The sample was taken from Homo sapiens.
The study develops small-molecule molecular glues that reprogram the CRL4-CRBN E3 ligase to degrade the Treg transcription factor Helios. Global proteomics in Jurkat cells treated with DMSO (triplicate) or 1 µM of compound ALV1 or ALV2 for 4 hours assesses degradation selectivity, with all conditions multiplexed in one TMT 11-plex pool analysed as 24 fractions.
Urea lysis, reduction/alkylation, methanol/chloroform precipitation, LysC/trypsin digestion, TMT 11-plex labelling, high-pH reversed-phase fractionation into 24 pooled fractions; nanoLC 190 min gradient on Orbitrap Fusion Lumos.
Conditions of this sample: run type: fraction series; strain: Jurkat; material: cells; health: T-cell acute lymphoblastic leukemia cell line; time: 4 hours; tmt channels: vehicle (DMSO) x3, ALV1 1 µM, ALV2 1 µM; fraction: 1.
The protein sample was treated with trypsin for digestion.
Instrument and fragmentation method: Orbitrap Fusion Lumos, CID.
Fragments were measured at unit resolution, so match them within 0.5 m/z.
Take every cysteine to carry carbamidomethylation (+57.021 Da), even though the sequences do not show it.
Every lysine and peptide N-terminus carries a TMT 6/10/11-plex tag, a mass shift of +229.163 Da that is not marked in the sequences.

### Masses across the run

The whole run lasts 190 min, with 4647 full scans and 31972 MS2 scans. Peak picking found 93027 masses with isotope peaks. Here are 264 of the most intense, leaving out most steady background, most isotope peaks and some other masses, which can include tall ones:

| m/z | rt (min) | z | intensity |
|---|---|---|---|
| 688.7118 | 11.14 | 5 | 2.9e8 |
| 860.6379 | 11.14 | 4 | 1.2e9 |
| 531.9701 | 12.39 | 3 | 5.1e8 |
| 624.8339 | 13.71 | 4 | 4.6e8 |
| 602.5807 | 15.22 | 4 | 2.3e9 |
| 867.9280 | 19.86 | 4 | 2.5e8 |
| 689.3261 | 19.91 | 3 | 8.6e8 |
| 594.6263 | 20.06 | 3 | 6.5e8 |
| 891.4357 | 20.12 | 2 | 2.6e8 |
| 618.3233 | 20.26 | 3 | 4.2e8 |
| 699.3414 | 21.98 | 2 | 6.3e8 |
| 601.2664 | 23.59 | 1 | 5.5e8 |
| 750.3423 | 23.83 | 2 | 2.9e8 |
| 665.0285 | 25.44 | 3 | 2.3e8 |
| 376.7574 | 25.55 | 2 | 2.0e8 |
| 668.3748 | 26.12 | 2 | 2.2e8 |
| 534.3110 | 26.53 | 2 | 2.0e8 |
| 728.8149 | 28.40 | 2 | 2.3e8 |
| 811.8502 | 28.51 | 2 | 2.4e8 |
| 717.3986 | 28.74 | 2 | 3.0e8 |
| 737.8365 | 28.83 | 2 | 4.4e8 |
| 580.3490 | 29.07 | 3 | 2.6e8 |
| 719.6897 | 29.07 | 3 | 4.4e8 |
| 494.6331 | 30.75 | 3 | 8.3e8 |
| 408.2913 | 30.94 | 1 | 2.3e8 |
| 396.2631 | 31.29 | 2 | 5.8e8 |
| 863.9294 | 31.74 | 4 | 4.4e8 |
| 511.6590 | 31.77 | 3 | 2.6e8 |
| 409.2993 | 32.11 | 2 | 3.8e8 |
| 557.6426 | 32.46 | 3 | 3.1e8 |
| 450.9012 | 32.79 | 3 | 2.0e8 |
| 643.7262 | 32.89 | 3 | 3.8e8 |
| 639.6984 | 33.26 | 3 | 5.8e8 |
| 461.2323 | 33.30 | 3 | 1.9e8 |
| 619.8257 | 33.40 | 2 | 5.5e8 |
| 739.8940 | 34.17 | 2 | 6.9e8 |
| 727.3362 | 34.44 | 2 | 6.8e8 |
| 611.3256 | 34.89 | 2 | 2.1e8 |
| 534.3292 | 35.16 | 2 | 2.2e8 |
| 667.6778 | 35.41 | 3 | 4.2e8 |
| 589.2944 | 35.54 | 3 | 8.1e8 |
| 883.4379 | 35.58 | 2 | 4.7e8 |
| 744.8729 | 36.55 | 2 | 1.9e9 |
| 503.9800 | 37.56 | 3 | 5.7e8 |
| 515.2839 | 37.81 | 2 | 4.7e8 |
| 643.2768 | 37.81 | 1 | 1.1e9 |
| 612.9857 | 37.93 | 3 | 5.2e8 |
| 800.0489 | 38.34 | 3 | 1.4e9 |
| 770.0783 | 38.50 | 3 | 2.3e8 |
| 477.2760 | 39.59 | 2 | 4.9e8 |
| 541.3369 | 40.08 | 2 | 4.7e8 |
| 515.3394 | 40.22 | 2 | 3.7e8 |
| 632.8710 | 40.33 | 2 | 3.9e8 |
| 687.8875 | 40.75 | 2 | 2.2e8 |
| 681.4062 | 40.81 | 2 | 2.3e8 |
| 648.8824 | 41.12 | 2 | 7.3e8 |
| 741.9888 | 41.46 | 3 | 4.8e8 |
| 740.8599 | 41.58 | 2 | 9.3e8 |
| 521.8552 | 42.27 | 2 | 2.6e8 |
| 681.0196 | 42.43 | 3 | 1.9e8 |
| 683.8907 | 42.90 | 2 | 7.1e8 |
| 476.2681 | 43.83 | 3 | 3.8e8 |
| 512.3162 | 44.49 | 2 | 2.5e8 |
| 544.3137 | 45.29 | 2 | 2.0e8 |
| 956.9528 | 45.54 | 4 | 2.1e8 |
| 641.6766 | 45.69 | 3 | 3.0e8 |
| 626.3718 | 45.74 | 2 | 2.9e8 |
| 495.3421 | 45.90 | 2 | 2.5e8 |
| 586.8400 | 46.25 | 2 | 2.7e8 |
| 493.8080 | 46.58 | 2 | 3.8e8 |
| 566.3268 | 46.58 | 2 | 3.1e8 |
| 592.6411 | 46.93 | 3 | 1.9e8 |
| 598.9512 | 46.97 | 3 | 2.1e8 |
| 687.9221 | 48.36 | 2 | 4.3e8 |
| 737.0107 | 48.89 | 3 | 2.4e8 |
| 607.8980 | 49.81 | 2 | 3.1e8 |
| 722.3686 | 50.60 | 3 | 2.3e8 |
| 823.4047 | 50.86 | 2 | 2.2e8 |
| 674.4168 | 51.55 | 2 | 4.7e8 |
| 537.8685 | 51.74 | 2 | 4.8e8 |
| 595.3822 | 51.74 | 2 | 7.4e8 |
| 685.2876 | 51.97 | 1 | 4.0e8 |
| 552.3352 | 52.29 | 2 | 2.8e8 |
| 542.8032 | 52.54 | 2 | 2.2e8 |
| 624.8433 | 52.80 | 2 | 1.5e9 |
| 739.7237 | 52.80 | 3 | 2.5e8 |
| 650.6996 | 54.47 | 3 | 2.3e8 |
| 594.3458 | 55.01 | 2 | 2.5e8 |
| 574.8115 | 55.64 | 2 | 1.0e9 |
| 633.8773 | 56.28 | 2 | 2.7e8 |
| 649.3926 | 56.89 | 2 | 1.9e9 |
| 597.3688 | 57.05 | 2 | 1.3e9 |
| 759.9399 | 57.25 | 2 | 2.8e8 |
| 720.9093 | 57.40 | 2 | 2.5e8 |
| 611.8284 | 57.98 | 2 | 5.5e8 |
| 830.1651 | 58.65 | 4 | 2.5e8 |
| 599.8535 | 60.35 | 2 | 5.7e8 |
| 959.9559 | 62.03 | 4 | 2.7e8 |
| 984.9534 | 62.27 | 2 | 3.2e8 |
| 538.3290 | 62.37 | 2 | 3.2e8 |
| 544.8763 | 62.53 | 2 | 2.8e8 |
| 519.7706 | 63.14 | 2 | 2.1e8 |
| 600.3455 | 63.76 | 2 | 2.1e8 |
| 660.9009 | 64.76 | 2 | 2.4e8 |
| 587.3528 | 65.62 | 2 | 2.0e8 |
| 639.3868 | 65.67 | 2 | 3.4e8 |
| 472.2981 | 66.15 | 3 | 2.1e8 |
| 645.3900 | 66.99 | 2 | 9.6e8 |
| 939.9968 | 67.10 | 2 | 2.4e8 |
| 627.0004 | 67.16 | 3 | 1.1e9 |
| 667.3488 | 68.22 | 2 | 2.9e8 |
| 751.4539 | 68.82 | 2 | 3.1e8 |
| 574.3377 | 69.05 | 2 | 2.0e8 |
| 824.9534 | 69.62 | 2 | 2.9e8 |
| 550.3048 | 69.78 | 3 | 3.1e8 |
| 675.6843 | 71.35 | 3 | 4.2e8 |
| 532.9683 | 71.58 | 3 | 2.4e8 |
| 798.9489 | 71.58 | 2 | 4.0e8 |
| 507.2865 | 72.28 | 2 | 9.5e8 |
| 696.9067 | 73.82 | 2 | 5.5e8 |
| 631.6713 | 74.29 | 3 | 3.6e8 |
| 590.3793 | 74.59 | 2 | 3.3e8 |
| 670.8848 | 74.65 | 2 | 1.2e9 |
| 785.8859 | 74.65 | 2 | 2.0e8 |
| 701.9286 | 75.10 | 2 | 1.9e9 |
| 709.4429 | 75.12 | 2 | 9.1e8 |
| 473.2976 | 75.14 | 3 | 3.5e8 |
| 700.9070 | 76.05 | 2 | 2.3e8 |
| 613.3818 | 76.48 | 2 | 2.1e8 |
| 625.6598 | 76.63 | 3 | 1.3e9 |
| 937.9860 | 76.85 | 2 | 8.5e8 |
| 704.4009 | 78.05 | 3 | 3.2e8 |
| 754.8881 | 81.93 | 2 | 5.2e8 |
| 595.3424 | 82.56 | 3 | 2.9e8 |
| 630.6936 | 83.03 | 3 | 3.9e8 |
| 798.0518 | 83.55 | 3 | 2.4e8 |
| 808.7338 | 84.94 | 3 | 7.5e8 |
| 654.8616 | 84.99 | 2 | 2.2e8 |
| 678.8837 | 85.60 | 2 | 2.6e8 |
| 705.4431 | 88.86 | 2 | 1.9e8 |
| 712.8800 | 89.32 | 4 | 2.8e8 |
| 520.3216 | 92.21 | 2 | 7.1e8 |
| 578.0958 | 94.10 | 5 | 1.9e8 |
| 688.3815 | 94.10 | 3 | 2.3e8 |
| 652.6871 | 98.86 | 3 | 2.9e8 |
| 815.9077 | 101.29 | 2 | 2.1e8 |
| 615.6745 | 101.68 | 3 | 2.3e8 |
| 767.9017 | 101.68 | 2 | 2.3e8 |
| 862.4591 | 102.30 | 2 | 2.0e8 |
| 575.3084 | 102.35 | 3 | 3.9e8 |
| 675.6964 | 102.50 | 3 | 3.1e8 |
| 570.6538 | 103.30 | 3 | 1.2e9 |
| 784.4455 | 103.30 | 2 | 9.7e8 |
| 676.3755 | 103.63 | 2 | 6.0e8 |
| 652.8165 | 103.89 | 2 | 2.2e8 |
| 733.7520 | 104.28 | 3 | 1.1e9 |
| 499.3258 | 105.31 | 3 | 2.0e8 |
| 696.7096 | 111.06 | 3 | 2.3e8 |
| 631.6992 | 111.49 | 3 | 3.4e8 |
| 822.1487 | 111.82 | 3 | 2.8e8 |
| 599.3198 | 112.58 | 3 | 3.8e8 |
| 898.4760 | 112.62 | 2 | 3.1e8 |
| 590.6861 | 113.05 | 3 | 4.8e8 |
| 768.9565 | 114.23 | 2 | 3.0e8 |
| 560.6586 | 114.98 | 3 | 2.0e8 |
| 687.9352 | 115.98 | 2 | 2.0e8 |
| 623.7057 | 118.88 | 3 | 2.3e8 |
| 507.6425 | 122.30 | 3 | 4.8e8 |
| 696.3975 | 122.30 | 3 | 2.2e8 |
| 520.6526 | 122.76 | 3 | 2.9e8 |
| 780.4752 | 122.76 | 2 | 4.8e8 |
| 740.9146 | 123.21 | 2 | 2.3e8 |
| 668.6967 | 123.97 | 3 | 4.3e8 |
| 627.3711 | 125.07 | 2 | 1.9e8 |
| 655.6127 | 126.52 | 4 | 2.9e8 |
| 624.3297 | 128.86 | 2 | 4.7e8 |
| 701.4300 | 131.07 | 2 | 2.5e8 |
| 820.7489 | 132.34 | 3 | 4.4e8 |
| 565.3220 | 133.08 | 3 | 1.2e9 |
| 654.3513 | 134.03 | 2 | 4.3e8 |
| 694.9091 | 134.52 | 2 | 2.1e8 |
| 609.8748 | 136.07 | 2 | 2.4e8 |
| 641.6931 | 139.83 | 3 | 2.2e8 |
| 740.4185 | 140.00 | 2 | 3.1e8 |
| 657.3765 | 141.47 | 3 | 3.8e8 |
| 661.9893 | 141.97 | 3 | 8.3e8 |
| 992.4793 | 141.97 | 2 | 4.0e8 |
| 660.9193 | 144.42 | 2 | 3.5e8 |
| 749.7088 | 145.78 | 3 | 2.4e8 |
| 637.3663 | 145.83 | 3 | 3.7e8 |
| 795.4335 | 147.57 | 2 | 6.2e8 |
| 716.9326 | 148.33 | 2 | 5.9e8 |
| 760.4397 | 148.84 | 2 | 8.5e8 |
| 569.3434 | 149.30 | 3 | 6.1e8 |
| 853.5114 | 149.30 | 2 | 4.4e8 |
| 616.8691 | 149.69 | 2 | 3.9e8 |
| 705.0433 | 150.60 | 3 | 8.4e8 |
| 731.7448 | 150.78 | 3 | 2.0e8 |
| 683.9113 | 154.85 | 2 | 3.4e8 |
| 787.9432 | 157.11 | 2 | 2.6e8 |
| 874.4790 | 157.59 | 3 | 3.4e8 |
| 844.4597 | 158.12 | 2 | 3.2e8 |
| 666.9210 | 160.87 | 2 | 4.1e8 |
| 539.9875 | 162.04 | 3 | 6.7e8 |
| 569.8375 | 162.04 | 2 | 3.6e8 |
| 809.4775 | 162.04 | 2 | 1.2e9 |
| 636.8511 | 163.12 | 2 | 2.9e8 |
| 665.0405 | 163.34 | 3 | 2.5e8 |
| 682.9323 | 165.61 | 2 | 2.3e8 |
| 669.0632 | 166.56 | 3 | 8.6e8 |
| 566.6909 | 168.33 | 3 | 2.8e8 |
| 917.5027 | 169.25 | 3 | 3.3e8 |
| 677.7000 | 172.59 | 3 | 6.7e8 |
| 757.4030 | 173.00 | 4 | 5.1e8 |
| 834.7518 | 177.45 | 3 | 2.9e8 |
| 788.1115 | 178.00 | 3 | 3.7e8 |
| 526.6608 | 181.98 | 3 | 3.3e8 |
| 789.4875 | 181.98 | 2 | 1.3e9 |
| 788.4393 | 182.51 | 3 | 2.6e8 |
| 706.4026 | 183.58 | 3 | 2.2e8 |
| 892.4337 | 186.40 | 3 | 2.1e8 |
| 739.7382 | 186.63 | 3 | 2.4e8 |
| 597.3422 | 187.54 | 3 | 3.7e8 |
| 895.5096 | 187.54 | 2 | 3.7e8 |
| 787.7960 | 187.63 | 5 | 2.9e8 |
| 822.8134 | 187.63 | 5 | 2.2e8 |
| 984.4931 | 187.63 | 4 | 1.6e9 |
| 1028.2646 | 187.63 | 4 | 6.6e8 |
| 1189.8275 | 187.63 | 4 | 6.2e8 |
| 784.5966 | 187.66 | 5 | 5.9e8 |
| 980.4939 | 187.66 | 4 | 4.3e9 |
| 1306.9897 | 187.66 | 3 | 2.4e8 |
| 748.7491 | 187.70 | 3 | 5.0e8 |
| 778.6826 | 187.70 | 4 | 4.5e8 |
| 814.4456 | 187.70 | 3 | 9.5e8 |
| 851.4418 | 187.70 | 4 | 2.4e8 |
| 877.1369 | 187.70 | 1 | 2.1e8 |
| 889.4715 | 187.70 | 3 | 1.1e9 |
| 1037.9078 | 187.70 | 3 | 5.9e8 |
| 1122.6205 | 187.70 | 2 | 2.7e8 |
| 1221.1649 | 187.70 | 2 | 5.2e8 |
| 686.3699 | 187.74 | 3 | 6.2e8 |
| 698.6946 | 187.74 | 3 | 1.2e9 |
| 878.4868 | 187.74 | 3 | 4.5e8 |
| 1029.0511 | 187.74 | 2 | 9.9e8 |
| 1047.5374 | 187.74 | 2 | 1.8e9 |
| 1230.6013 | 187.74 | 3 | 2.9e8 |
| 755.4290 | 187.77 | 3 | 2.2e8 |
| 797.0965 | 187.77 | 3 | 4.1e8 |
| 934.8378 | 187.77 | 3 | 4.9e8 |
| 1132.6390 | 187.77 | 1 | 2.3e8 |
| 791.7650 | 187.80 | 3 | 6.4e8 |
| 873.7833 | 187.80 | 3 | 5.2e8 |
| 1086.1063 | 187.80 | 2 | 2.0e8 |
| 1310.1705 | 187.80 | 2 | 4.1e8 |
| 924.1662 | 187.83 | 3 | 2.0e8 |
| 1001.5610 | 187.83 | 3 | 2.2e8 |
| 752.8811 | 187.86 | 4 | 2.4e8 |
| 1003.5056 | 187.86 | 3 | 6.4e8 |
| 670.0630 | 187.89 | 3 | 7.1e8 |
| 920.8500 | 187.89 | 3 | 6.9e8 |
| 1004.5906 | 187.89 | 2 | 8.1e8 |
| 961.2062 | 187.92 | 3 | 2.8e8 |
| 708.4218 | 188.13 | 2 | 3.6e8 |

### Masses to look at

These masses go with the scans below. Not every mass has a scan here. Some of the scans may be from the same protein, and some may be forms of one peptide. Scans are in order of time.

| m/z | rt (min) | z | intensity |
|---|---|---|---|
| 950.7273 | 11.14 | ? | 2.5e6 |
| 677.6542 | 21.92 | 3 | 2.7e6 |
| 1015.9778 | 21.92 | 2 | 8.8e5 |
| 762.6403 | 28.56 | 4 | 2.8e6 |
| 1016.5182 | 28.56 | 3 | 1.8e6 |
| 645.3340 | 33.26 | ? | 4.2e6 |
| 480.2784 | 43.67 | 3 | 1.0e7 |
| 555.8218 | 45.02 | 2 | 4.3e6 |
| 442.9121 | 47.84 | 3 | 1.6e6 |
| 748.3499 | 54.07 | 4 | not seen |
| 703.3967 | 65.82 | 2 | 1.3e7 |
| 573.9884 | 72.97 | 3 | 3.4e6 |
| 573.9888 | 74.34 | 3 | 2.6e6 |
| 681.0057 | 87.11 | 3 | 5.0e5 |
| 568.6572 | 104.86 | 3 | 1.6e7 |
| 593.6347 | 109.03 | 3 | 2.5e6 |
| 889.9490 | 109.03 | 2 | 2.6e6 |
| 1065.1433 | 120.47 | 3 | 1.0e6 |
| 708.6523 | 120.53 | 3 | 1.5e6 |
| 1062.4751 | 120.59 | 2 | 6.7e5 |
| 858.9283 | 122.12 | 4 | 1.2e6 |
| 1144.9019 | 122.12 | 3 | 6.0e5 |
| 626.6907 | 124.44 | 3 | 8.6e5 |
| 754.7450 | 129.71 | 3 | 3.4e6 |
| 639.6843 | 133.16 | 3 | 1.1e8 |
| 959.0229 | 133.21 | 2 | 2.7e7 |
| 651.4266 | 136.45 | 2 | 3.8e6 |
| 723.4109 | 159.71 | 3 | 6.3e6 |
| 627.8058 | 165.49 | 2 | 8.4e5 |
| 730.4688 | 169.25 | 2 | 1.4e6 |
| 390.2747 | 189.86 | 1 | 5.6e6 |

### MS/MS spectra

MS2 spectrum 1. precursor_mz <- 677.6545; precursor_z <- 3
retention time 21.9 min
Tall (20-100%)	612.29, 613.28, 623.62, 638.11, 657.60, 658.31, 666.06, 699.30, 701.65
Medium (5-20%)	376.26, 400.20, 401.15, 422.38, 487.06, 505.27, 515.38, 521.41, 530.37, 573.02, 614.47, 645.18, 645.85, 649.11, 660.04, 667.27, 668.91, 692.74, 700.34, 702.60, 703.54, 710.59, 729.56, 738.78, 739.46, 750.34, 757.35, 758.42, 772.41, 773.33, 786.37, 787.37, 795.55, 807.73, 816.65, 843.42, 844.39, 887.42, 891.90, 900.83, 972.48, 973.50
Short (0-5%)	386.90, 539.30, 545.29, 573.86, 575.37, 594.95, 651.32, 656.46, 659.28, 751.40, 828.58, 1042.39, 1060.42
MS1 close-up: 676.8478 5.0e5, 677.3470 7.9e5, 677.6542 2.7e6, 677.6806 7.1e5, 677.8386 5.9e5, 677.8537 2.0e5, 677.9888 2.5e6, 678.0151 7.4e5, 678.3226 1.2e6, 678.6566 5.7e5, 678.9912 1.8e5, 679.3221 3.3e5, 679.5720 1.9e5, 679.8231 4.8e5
Peak assignments:
ion	m/z
b11^2+	623.62
y6	612.29
b4	658.31
y7	699.30
y6 13C	613.28
y7 13C	700.34
y8	786.37
y4	400.20
b7	843.42
b7^2+	422.38
b6	772.41
b8	972.48
y11^2+	530.37
y4 13C	401.15
b6 13C	773.33
y9	887.42
b4 13C	659.28
y11-17	1042.39
b3	545.29
y12^2+	594.95
Best hit: GEELGGAEGDTSSPDPAGR [99%]
Protein: Capping protein, Arp2/3 and myosin-I linker protein 2 (CARMIL2, Q6F5E8)

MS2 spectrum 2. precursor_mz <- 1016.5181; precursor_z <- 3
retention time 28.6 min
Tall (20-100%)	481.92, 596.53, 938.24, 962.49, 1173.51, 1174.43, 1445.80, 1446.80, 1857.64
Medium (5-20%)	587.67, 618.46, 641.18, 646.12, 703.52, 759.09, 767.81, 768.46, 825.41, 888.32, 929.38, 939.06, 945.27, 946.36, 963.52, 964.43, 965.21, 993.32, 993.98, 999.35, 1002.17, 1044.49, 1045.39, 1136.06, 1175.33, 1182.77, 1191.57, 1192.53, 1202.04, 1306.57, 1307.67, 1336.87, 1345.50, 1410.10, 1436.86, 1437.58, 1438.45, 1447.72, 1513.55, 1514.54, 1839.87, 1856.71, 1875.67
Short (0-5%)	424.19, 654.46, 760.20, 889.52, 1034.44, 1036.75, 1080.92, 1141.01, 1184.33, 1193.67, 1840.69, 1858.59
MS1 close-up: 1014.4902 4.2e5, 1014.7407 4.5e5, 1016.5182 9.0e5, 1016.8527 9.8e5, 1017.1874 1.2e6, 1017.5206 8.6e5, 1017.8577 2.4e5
Peak assignments:
ion	m/z
y7^2+	596.53
y13^2+	938.24
b9	1173.51
y4^2+	481.92
b9 13C	1174.43
b15 13C	1857.64
y4	962.49
b15	1856.71
y10^2+	767.81
y8	1306.57
y11^2+	825.41
b12	1513.55
y4 13C	963.52
y7	1191.57
b12 13C	1514.54
y7 13C	1192.53
b8	1044.49
b7	945.27
y8 13C	1307.67
y17-17^2+ or y17-18^2+	1136.06
y9^2+	703.52
b6	888.32
b21^2+ or y21-17^2+	1336.87
y21^2+	1345.50
y14-18^2+	993.32
b7 13C	946.36
y18^2+	1202.04
b4	646.12
b18-18^2+	1034.44
y16^2+	1080.92
Best hit: EGTENQGVEPQDEVDGGDTQKK [99%]
Protein: 1-phosphatidylinositol 3-phosphate 5-kinase (PIKFYVE, Q9Y2I7)

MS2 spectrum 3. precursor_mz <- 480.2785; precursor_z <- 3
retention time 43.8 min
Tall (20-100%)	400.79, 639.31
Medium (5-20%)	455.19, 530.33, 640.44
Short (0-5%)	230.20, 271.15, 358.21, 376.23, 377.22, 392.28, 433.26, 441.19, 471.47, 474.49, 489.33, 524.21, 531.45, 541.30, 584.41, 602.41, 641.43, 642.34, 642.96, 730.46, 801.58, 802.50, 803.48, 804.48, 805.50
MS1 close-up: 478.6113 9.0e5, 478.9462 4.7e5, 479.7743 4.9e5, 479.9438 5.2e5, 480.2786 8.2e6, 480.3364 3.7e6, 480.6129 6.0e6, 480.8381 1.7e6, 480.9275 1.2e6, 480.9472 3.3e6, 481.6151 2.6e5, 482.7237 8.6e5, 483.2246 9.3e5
Peak assignments:
ion	m/z
y5^2+	400.79
b3	639.31
y3	530.33
b5^2+	455.19
b3 13C	640.44
y1-18	358.21
y1	376.23
prec-18^3+	474.49
y3 13C	531.45
Best hit: FFDNRPGK [99%]
Protein: 2'-5'-oligoadenylate synthase 2 (OAS2, P29728)

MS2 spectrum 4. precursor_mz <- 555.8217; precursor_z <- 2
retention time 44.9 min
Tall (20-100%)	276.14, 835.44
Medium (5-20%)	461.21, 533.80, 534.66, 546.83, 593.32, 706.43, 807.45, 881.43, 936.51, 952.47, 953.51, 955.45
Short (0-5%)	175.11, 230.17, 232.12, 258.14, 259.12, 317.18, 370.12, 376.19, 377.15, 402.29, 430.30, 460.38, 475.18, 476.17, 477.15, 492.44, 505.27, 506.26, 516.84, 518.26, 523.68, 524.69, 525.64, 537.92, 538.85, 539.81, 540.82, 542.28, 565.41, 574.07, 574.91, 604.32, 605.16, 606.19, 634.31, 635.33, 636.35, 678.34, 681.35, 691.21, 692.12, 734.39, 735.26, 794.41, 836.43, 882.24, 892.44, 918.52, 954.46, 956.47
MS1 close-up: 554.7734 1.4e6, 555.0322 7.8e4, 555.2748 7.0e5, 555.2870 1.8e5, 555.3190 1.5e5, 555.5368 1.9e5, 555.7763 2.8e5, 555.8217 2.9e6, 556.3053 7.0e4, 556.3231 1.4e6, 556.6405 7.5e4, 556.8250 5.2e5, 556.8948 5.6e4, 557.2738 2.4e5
Peak assignments:
ion	m/z
b5	835.44
y2	276.14
prec-18^2+	546.83
b4	706.43
b3	593.32
b6	936.51
a5	807.45
b2	430.30
y2-17	259.12
y5	681.35
b5 13C	836.43
y6	794.41
y1	175.11
b1	317.18
Best hit: SLYLETR [99%]
Protein: Sentrin-specific protease 1 (SENP1, Q9P0U3)

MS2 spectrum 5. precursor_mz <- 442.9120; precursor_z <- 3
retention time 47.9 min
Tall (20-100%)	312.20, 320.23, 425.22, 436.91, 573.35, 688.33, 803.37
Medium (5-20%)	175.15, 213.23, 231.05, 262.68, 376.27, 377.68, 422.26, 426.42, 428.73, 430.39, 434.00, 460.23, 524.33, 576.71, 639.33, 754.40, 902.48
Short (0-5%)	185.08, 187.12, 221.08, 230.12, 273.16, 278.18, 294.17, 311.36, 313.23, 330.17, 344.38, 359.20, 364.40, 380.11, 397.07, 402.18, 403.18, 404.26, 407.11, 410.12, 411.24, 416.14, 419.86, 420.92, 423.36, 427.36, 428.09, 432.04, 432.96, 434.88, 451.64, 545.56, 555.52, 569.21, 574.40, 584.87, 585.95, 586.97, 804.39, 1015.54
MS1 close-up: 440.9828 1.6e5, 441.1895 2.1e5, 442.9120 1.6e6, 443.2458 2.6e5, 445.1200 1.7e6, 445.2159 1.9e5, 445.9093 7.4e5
Peak assignments:
ion	m/z
y3	425.22
b5	803.37
y2	312.20
prec-18^3+	436.91
y5^2+	320.23
b3	573.35
b4	688.33
b6	902.48
y6^2+	377.68
y4^2+	262.68
b2	460.23
y5	639.33
y4	524.33
b8^2+	576.71
y7^2+	434.00
y6	754.40
y3^2+	213.23
y1	175.15
b5^2+	402.18
b5 13C	804.39
b7	1015.54
b1	359.20
y2-18	294.17
b3 13C	574.40
Best hit: ETLDDVLHR [99%]
Protein: Capping protein, Arp2/3 and myosin-I linker protein 2 (CARMIL2, Q6F5E8)

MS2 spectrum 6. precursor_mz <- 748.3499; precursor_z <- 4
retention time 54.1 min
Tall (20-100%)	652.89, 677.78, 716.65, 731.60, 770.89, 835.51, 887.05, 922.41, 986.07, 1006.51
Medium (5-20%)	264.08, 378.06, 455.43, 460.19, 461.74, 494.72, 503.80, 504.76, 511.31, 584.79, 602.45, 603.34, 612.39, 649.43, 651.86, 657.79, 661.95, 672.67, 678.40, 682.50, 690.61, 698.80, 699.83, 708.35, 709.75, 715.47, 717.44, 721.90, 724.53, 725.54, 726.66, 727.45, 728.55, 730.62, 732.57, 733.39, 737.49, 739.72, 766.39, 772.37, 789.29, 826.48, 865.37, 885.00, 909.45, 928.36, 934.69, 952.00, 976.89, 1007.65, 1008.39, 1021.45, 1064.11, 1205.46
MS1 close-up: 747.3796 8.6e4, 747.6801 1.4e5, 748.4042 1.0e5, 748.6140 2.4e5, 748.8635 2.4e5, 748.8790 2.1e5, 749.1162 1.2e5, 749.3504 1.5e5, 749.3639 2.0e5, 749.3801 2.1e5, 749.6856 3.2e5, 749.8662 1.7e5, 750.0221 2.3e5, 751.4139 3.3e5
Peak assignments:
ion	m/z
y13-18^2+	789.29
Best hit: M(+15.99)AAPPGEYFSVGSQVSCRTCQEQR [30%]
Protein: Protein LSM12 (LSM12, Q3MHD2), if the peptide is right

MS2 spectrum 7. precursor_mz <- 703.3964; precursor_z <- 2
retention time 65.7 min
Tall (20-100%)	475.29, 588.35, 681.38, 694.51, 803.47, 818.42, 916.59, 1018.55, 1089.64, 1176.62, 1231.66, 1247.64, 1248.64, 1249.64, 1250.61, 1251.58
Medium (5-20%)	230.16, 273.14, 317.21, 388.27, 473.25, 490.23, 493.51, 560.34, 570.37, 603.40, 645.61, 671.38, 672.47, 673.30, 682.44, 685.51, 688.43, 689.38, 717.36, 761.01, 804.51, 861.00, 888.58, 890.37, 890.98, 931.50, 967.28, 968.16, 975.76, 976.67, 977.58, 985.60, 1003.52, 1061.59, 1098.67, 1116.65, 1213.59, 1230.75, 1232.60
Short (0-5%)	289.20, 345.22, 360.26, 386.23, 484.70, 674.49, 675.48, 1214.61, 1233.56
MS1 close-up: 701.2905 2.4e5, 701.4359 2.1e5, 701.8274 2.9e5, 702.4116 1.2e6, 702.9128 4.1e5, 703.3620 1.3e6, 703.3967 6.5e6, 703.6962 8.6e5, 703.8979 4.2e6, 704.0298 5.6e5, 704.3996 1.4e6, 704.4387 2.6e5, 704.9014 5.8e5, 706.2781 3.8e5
Peak assignments:
ion	m/z
b10	1231.66
prec-18^2+	694.51
b6	803.47
b7	916.59
b4	588.35
y9	1018.55
y10	1089.64
y7	818.42
b3	475.29
b8	1003.52
y8	931.50
b2	388.27
b1	317.21
b8-18	985.60
b6 13C	804.51
y4	490.23
y6	717.36
b9-18	1098.67
y5	603.40
b4-18	570.37
a4	560.34
b5-18	671.38
b9	1116.65
y4-17	473.25
a7	888.58
b10 13C	1232.60
b10-18	1213.59
y2-17	273.14
a1	289.20
y3-17	386.23
a2	360.26
Best hit: SASITNLSLDR [99%]
Protein: 1-phosphatidylinositol 3-phosphate 5-kinase (PIKFYVE, Q9Y2I7)

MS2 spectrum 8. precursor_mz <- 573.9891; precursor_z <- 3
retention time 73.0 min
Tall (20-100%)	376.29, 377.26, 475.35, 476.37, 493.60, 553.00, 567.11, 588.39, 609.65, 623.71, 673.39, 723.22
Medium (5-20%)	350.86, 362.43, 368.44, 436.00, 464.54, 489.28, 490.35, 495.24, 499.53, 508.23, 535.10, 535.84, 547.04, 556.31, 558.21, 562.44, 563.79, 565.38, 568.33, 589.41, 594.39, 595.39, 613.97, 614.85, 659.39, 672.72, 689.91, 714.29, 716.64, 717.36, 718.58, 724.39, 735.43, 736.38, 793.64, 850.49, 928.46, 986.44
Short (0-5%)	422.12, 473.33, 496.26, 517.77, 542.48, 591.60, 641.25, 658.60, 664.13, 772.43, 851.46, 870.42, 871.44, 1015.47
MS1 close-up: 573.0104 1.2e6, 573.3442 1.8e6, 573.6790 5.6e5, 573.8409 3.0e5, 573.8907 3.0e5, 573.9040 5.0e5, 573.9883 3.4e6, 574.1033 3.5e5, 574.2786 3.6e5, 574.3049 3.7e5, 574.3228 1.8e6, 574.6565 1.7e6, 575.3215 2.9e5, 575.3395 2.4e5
Peak assignments:
ion	m/z
b8^2+	623.71
y1	376.29
b6^2+	493.60
b7^2+	567.11
y2	475.35
b4	723.22
y3	588.39
y1 13C	377.26
b4^2+	362.43
b5^2+	436.00
y4-18	717.36
b2	495.24
b3	594.39
y4	735.43
b4 13C	724.39
y6^2+	499.53
y4 13C	736.38
y7^2+	563.79
b3 13C	595.39
y5	850.49
b2 13C	496.26
b5	870.42
Best hit: QHVEFDM(+15.99)LVK [99%]
Protein: Integrator complex subunit 13 (INTS13, Q9NVM9)

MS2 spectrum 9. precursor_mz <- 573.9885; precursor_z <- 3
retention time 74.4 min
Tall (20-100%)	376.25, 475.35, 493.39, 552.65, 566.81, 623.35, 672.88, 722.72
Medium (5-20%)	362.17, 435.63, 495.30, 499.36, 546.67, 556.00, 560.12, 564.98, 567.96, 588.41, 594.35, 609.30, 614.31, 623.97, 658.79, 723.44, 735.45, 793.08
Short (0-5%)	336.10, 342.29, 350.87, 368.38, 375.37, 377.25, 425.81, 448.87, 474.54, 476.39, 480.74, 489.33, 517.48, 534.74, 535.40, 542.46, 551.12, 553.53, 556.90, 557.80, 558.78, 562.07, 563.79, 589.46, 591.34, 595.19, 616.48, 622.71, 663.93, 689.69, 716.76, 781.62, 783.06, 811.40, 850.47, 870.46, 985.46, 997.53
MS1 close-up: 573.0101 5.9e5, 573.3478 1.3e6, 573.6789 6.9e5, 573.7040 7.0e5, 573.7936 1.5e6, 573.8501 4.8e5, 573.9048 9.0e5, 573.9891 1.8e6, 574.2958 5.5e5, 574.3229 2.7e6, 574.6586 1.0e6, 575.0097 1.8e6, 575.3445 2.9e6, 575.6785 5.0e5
The same precursor as scan 8. Recurring here: scan 8's b8^2+, y1, y2, y3, y4, y5, y6^2+ and y7^2+.
Peak assignments:
ion	m/z
b8^2+	623.35
y2	475.35
y1	376.25
b7^2+	566.81
b6^2+	493.39
b9^2+ or y9-18^2+	672.88
y3	588.41
b4^2+	362.17
b4	723.44
y4	735.45
b2	495.30
b3	594.35
y6^2+	499.36
y1 13C	377.25
b6	985.46
y5	850.47
b5	870.46
y6	997.53
y5^2+	425.81
y2 13C	476.39
y7^2+	563.79
b3 13C	595.19
y3 13C	589.46
Best hit: QHVEFDM(+15.99)LVK [99%]
Protein: Integrator complex subunit 13 (INTS13, Q9NVM9)

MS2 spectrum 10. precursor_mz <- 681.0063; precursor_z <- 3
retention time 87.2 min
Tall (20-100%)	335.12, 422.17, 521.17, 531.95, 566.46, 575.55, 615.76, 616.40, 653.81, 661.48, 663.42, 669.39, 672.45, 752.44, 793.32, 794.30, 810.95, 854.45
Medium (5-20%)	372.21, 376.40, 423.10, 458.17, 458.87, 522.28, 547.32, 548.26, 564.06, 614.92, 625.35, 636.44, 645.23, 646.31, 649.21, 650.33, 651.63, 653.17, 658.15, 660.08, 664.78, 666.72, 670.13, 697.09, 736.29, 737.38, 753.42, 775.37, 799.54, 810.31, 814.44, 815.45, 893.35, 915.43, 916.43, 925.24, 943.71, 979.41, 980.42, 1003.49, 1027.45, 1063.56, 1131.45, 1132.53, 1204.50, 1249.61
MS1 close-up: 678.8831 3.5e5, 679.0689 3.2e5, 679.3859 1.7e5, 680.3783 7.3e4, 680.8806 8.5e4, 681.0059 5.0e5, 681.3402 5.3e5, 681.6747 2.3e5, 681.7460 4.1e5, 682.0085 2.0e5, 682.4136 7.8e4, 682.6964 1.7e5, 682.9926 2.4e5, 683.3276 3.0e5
Peak assignments:
ion	m/z
y7	793.32
b4 or b9-18^2+	566.46
y3	422.17
b11^2+	653.81
b10-18^2+	615.76
y2	335.12
y7 13C	794.30
y4	521.17
b8^2+	531.95
b6	752.44
b9^2+	575.55
b14^2+	810.31
b2	372.21
y5	649.21
y6	736.29
b7	915.43
y3 13C	423.10
y11^2+	645.23
b6 13C	753.42
y9	979.41
y11-18^2+	636.44
b9-18	1131.45
y5 13C	650.33
b12^2+	697.09
y10^2+	564.06
Best hit: AAPPGEYFSVGSQVSCR [99%]
Protein: Protein LSM12 (LSM12, Q3MHD2)

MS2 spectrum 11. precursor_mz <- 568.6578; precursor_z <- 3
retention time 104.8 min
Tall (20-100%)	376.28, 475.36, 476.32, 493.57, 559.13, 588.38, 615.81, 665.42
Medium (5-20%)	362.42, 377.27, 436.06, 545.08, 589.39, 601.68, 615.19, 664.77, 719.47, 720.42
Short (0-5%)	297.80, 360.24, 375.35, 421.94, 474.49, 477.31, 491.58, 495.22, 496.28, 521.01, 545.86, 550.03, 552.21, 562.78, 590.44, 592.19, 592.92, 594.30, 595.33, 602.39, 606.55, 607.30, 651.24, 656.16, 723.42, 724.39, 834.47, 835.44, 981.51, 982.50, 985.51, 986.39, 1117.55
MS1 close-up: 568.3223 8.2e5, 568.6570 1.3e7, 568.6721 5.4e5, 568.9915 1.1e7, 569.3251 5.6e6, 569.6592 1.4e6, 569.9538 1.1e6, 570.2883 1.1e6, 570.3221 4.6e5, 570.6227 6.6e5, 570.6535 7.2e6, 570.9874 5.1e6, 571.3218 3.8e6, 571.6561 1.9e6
Against scan 9, this peptide measures about 15.99 Da lighter. Recurring here: scan 9's b3, b4, b4^2+, b6, b6^2+, y1, y2 and y3. Shifted by that mass, divided by the ion's charge: that scan's b7^2+ to 559.13, b8^2+ to 615.19, y4 to 719.47, y5 to 834.47, y6 to 981.51.
Peak assignments:
ion	m/z
b6^2+	493.57
b7^2+	559.13
y2	475.36
y1	376.28
y2 13C	476.32
y3	588.38
b8^2+	615.19
y1 13C	377.27
b5^2+	436.06
b4^2+	362.42
y4	719.47
b2	495.22
y5	834.47
b4	723.42
b3	594.30
b3^2+	297.80
b6	985.51
y6	981.51
b2 13C	496.28
Best hit: QHVEFDMLVK [99%]
Protein: Integrator complex subunit 13 (INTS13, Q9NVM9)

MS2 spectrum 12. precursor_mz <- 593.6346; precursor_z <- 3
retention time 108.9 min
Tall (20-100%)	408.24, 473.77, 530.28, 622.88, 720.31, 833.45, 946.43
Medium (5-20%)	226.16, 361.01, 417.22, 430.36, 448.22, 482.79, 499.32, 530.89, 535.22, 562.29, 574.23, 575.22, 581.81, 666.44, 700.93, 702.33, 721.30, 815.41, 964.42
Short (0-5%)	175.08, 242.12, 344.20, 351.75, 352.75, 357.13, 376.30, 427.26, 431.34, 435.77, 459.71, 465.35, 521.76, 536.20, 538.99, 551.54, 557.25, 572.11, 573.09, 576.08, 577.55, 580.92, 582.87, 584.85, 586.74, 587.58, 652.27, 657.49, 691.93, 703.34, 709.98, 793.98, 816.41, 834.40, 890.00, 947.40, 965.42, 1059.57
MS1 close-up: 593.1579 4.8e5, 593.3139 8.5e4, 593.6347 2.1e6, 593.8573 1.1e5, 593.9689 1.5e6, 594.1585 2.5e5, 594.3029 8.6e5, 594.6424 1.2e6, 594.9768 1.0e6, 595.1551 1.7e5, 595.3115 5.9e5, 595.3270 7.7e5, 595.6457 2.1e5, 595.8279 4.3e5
Peak assignments:
ion	m/z
b6^2+	473.77
b7^2+	530.28
y6	720.31
b5^2+ or y7-18^2+	408.24
b9^2+	622.88
y7	833.45
b6	946.43
b5	815.41
y3	448.22
y6^2+ or y2	361.01
b10^2+ or y11-18^2+	666.44
a3	562.29
y4	535.22
y5-18	574.23
y8	964.42
y6 13C	721.30
y7^2+	417.22
b11-18^2+	700.93
b2	430.36
y8^2+	482.79
y6-18	702.33
b12-18^2+	793.98
b7	1059.57
y6-18^2+	351.75
y7 13C	834.40
b10-18^2+	657.49
y8 13C	965.42
b2 13C	431.34
y1	175.08
y4 13C	536.20
Best hit: SLCPQMLQGSSWR [99%]
Protein: Capping protein, Arp2/3 and myosin-I linker protein 2 (CARMIL2, Q6F5E8)

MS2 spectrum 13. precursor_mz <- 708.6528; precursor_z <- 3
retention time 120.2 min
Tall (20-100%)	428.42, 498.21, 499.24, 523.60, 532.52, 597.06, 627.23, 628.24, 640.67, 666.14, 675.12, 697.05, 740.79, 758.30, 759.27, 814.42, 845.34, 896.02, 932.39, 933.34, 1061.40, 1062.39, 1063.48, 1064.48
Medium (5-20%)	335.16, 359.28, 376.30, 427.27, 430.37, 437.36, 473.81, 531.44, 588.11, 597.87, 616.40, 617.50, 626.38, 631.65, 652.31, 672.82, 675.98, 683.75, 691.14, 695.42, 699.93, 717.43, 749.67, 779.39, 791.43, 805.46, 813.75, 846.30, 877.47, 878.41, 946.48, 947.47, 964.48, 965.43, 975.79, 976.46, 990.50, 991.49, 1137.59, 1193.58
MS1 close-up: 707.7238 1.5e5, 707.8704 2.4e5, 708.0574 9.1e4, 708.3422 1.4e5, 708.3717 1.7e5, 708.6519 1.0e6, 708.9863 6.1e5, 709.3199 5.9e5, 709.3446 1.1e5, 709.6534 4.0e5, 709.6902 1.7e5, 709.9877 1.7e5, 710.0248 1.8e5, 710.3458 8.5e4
Peak assignments:
ion	m/z
b8^2+	597.06
y4	627.23
b10-18^2+	675.12
y3	498.21
b7^2+	532.52
y5	758.30
b9^2+	640.67
y6	845.34
y8	1061.40
y7	932.39
y4 13C	628.24
y3 13C	499.24
b3	616.40
b5	877.47
y2	335.16
b6	964.48
b2	430.37
b6-18	946.48
y8^2+	531.44
b5 13C	878.41
b6 13C	965.43
b12^2+	813.75
b4	717.43
b11^2+	749.67
b10^2+	683.75
y11-18^2+	695.42
Best hit: SLWTCSVESSMEYCR [99%]
Protein: Integrator complex subunit 13 (INTS13, Q9NVM9)

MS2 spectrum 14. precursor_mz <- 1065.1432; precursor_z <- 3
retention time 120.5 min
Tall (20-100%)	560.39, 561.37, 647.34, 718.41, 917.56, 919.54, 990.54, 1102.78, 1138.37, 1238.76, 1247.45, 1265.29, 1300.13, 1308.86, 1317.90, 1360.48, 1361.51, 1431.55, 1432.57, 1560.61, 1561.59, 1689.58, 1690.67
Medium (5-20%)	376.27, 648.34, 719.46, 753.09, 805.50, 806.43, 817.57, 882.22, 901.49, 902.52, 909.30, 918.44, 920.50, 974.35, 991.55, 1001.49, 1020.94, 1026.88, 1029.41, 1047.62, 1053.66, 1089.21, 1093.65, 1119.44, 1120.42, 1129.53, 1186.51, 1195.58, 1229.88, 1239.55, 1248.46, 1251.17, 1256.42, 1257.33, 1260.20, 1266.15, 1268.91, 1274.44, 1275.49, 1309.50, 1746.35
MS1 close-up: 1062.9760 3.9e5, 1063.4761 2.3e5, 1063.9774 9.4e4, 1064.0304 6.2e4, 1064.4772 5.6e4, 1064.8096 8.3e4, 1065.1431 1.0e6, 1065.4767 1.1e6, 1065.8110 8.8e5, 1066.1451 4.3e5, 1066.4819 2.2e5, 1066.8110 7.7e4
Peak assignments:
ion	m/z
y3	560.39
y19^2+ or b17^2+	1102.78
b9 or b24-98^2+	1360.48
y4	647.34
b20^2+	1238.76
b22-18^2+	1308.86
b22^2+	1317.90
y7	919.54
b21-18^2+	1265.29
b10	1431.55
b18^2+	1138.37
y16^2+	917.56
b10 13C	1432.57
y5	718.41
y3 13C	561.37
b8	1247.45
y8	990.54
b12	1689.58
b11	1560.61
b12 13C	1690.67
y6	805.50
b21^2+	1274.44
y4 13C	648.34
y7 13C	920.50
y14^2+	817.57
b8 13C	1248.46
b17-98^2+	1053.66
y15^2+ or b14-98^2+	882.22
y8 13C	991.55
b7	1119.44
b17-18^2+ or y19-18^2+	1093.65
y1	376.27
y17^2+	974.35
b7 13C	1120.42
y7-17	902.52
b18-98^2+	1089.21
y5 13C	719.46
y6 13C	806.43
y13^2+	753.09
y7-18	901.49
Best hit: FDDS(+79.97)DTEQIAEEGDDNLANSASPSK [80%]; else FDDSDT(+79.97)EQIAEEGDDNLANSASPSK [15%]
Protein: 1-phosphatidylinositol 3-phosphate 5-kinase (PIKFYVE, Q9Y2I7)

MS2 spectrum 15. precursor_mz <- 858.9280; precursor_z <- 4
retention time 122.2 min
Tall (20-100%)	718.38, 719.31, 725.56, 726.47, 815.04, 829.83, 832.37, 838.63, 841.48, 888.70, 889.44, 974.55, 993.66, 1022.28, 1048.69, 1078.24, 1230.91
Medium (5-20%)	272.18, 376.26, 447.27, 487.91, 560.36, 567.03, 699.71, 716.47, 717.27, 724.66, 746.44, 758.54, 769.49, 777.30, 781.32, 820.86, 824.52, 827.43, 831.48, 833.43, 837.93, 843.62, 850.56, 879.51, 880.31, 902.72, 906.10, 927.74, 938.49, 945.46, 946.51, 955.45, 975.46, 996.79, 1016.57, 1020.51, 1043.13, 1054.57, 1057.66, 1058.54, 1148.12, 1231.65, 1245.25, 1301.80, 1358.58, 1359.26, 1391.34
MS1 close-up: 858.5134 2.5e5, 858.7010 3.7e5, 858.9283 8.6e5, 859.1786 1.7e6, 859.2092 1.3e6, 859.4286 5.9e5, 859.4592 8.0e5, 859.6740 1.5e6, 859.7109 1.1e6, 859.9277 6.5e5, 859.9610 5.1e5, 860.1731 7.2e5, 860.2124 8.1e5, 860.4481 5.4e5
Peak assignments:
ion	m/z
b12^2+	725.56
b15^2+	888.70
b17^2+	993.66
y7	832.37
y6	718.38
y15^2+	829.83
b14^2+	837.93
b18^2+	1057.66
y7 13C	833.43
y8	945.46
y2	272.18
b24^2+	1358.58
Best hit: GSLSTTSHFSSQPQTPIQGTSELNPFSDPR [90%]
Protein: Runt-related transcription factor 3 (RUNX3, Q13761)

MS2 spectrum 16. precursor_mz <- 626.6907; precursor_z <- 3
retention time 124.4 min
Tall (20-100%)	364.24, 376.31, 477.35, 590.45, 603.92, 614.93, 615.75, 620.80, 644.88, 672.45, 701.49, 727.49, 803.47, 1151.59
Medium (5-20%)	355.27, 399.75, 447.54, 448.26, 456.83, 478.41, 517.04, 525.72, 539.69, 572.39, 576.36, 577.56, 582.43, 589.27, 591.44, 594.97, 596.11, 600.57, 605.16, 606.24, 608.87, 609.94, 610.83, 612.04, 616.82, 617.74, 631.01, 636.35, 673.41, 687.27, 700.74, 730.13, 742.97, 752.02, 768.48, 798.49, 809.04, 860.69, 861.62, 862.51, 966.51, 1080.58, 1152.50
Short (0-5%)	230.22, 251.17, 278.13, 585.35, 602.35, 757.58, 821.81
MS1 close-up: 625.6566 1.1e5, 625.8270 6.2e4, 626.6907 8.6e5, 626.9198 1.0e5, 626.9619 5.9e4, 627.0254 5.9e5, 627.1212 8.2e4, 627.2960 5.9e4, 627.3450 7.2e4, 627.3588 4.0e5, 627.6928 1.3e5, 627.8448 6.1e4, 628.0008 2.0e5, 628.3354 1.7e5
Peak assignments:
ion	m/z
y2	477.35
y3	590.45
b9^2+	644.88
b10^2+	701.49
y8^2+	603.92
b8	1151.59
b4	672.45
prec-18^3+	620.80
b5	803.47
y4	727.49
y1	376.31
y4^2+	364.24
b8^2+	576.36
b11^2+	752.02
b7	1080.58
b6	966.51
y8-18^2+	594.97
b8 13C	1152.50
y3-18	572.39
y2 13C	478.41
b11-18^2+	742.97
y3 13C	591.44
y6^2+	456.83
y11^2+	768.48
y5	798.49
y5^2+	399.75
b4 13C	673.41
Best hit: LLTDMYNAHLTK [99%]
Protein: Pseudouridylate synthase TRUB2, mitochondrial (TRUB2, O95900)

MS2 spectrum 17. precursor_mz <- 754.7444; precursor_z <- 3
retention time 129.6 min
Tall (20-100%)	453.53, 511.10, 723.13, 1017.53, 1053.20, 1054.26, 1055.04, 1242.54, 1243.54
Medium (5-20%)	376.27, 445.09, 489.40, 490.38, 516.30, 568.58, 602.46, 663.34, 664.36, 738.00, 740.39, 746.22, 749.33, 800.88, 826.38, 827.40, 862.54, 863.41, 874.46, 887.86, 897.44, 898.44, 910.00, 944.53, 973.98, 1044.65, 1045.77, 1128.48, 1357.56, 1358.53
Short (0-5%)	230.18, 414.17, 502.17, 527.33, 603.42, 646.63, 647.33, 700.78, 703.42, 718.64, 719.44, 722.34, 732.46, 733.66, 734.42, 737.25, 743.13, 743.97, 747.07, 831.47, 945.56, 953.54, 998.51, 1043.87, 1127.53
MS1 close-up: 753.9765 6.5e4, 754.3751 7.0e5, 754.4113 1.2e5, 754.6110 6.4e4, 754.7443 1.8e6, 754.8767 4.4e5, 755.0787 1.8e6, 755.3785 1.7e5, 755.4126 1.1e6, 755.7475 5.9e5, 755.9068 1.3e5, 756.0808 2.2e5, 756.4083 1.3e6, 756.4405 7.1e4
Peak assignments:
ion	m/z
y6^2+	511.10
y5^2+	453.53
b10	1242.54
y2	489.40
y1	376.27
y15^2+	973.98
y7^2+	568.58
b5	663.34
y3	602.46
b3	445.09
b11	1357.56
b6	826.38
b4	516.30
y2 13C	490.38
b7	897.44
y3 13C	603.42
b9	1127.53
b8	998.51
y4-17	732.46
Best hit: SGAAFYATEDDRFILK [99%]
Protein: 1-phosphatidylinositol 3-phosphate 5-kinase (PIKFYVE, Q9Y2I7)

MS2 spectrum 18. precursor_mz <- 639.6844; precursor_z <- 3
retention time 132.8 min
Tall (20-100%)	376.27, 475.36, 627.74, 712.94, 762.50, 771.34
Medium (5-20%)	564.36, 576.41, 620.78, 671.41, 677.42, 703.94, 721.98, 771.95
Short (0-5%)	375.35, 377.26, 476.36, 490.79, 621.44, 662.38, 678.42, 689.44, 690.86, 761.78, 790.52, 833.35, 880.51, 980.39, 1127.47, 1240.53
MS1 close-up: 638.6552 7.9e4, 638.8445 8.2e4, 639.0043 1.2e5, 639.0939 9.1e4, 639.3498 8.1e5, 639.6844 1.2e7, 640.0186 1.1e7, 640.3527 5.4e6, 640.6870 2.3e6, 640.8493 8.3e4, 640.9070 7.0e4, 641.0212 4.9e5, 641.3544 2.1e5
Peak assignments:
ion	m/z
b12-18^2+	762.50
y1	376.27
b12^2+ or y12^2+	771.34
y9^2+	620.78
b10^2+	671.41
b4	677.42
y3	576.41
b10-18^2+	662.38
b7-18^2+	490.79
b4 13C	678.42
Best hit: FVNSTGYLTEAEK [90%]
Protein: Formylglycine-generating enzyme (SUMF1, Q8NBK3)

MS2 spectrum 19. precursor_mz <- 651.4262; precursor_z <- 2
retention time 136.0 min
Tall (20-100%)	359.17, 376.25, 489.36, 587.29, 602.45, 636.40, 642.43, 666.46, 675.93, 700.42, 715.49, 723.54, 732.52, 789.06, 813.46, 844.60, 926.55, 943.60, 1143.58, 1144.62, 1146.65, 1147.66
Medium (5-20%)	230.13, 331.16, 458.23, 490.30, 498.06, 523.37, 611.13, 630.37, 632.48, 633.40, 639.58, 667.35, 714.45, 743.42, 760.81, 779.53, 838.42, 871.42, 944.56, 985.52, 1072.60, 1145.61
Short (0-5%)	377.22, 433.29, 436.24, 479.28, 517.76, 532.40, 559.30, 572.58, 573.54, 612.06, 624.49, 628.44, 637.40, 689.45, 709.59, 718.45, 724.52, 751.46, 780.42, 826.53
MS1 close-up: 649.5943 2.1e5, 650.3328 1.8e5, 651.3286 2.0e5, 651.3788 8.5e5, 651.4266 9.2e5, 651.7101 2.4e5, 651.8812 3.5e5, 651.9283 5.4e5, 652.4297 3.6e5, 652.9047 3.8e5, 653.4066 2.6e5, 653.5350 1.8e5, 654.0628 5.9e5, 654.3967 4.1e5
Peak assignments:
ion	m/z
y2	489.36
y1	376.25
y4	715.49
b3	587.29
b5	813.46
y3	602.45
b4	700.42
y6	943.60
prec-18^2+	642.43
y5	844.60
b1	359.17
b6	926.55
b2	458.23
y2 13C	490.30
a1	331.16
y6 13C	944.56
a3	559.30
y1 13C	377.22
y5-18	826.53
Best hit: EVELLLK [98%]
Protein: Capping protein, Arp2/3 and myosin-I linker protein 2 (CARMIL2, Q6F5E8)

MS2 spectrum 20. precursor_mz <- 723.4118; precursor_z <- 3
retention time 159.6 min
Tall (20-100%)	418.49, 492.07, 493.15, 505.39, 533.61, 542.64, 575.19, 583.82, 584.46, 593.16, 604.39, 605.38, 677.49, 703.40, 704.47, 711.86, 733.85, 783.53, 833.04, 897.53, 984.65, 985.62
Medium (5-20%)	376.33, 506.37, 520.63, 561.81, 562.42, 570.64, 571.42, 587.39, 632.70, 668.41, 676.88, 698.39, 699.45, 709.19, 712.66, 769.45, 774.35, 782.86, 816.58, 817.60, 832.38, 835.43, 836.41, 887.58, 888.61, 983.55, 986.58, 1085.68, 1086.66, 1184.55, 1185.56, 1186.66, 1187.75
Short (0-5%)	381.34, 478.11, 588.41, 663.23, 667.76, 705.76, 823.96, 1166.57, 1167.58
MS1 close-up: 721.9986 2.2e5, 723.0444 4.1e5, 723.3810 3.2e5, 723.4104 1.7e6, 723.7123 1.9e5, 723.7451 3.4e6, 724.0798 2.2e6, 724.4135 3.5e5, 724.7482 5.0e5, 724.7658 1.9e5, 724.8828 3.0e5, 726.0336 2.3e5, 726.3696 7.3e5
Peak assignments:
ion	m/z
y3	604.39
y7	984.65
b8^2+	593.16
b11^2+	733.85
y4	703.40
y2	505.39
b5^2+	418.49
b6^2+	492.07
b8-18^2+	583.82
y3 13C	605.38
y4 13C	704.47
b10^2+	676.88
y1	376.33
b12^2+	782.86
y5	816.58
b8	1184.55
y2 13C	506.37
b4	698.39
b5	835.43
y5 13C	817.60
b13^2+	832.38
y3-17	587.39
b5 13C	836.41
y8	1085.68
y6	887.58
b8-18	1166.57
Best hit: TYGFHFTTPALVVEK [99%]
Protein: Cytoplasmic dynein 1 light intermediate chain 2 (DYNC1LI2, O43237)

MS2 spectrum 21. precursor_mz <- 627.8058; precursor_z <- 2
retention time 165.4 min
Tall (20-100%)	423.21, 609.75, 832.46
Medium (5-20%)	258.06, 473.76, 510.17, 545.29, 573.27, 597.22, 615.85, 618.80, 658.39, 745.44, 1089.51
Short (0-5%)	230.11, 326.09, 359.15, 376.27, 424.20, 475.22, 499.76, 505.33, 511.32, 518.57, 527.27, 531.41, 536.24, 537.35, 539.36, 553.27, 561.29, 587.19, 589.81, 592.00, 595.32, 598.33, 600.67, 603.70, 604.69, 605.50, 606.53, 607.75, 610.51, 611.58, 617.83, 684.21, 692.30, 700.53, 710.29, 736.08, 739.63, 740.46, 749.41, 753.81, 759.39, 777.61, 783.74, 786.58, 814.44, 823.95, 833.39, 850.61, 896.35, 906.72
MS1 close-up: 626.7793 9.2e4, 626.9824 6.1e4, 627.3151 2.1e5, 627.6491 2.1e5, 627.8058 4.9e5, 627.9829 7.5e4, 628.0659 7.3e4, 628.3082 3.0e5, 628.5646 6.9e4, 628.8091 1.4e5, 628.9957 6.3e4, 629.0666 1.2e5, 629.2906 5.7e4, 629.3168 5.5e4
Peak assignments:
ion	m/z
b5	832.46
y3	423.21
b3	658.39
b4	745.44
b2	545.29
y4	510.17
prec-18^2+	618.80
y5	597.22
b7	1089.51
b5 13C	833.39
b5-18	814.44
b2-18	527.27
y4 13C	511.32
y7	896.35
y2	326.09
y3 13C	424.20
y6	710.29
b1	359.15
y5 13C	598.33
Best hit: EWLSSPCF [99%]
Protein: 2'-5'-oligoadenylate synthase 2 (OAS2, P29728)

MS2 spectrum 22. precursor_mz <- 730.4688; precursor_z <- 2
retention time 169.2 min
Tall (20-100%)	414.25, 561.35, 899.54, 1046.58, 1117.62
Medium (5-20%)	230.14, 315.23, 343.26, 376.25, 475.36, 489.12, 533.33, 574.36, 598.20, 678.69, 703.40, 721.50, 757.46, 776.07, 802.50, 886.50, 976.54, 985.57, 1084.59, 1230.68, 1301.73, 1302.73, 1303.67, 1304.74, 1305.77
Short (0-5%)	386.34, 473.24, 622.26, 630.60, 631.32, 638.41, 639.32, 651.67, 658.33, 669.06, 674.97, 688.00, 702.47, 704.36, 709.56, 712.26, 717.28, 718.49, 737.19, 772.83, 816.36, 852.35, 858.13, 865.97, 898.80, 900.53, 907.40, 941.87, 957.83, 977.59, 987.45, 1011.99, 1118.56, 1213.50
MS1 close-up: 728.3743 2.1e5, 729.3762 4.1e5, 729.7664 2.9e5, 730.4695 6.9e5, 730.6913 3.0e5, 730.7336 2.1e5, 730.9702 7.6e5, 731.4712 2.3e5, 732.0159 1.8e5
Peak assignments:
ion	m/z
y6	899.54
b3	561.35
b2	414.25
y7	1046.58
y8	1117.62
y1	376.25
b1	343.26
y2	475.36
b8	1084.59
a3	533.33
y3	574.36
b6	886.50
b7	985.57
y4	703.40
prec-18^2+	721.50
b5	757.46
a1	315.23
y5	802.50
b4	658.33
y6 13C	900.53
y4 13C	704.36
a2	386.34
y8 13C	1118.56
Best hit: LAFPVEVVK [99%]
Protein: Intraflagellar transport protein 172 homolog (IFT172, Q9UG01)

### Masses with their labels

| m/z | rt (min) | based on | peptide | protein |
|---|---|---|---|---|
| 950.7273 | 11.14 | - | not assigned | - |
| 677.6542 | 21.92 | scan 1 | GEELGGAEGDTSSPDPAGR | CARMIL2 |
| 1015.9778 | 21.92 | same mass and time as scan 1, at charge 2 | GEELGGAEGDTSSPDPAGR | CARMIL2 |
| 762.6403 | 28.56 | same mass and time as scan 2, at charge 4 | EGTENQGVEPQDEVDGGDTQKK | PIKFYVE |
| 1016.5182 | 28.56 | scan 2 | EGTENQGVEPQDEVDGGDTQKK | PIKFYVE |
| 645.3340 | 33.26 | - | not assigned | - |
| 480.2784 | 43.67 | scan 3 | FFDNRPGK | OAS2 |
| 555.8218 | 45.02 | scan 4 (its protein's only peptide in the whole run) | SLYLETR | SENP1 (rests on one peptide) |
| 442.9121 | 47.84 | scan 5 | ETLDDVLHR | CARMIL2 |
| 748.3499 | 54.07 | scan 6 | M(+15.99)AAPPGEYFSVGSQVSCRTCQEQR (only a guess) | LSM12, if the peptide is right |
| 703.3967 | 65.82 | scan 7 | SASITNLSLDR | PIKFYVE |
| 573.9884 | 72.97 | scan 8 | QHVEFDM(+15.99)LVK | INTS13 |
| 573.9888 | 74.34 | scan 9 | QHVEFDM(+15.99)LVK | INTS13 |
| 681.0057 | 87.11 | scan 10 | AAPPGEYFSVGSQVSCR | LSM12 |
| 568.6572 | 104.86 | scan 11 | QHVEFDMLVK | INTS13 |
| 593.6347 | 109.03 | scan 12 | SLCPQMLQGSSWR | CARMIL2 |
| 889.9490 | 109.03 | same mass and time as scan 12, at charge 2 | SLCPQMLQGSSWR | CARMIL2 |
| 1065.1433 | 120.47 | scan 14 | FDDS(+79.97)DTEQIAEEGDDNLANSASPSK (site uncertain) | PIKFYVE |
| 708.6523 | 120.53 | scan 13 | SLWTCSVESSMEYCR | INTS13 |
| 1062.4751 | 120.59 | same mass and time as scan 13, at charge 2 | SLWTCSVESSMEYCR | INTS13 |
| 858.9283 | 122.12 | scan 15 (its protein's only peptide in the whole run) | GSLSTTSHFSSQPQTPIQGTSELNPFSDPR | RUNX3 (rests on one peptide) |
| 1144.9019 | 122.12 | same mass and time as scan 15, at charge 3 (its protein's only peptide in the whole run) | GSLSTTSHFSSQPQTPIQGTSELNPFSDPR | RUNX3 (rests on one peptide) |
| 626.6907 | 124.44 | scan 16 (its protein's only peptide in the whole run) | LLTDMYNAHLTK | TRUB2 (rests on one peptide) |
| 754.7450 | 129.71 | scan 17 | SGAAFYATEDDRFILK | PIKFYVE |
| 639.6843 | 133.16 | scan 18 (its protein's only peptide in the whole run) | FVNSTGYLTEAEK | SUMF1 (rests on one peptide) |
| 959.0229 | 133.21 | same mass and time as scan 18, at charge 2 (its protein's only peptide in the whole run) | FVNSTGYLTEAEK | SUMF1 (rests on one peptide) |
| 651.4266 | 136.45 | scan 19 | EVELLLK | CARMIL2 |
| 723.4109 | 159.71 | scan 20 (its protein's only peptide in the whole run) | TYGFHFTTPALVVEK | DYNC1LI2 (rests on one peptide) |
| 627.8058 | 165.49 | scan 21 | EWLSSPCF | OAS2 |
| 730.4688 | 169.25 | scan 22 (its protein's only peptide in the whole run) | LAFPVEVVK | IFT172 (rests on one peptide) |
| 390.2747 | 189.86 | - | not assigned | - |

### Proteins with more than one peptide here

- Scans 1, 5, 12 and 19: 4 peptides of Capping protein, Arp2/3 and myosin-I linker protein 2 (CARMIL2, Q6F5E8). These scans cover residues 24-30, 564-572, 821-833 and 1145-1163 of its 1435 residues.
- Scans 2, 7, 14 and 17: 4 peptides of 1-phosphatidylinositol 3-phosphate 5-kinase (PIKFYVE, Q9Y2I7). These scans cover residues 305-315, 472-496, 1781-1802 and 1862-1877 of its 2098 residues.
- Scans 3 and 21: 2 peptides of 2'-5'-oligoadenylate synthase 2 (OAS2, P29728). These scans cover residues 188-195 and 662-669 of its 719 residues.
- Scans 8, 9, 11 and 13: 2 peptides of Integrator complex subunit 13 (INTS13, Q9NVM9). These scans cover residues 26-35 and 50-64 of its 706 residues.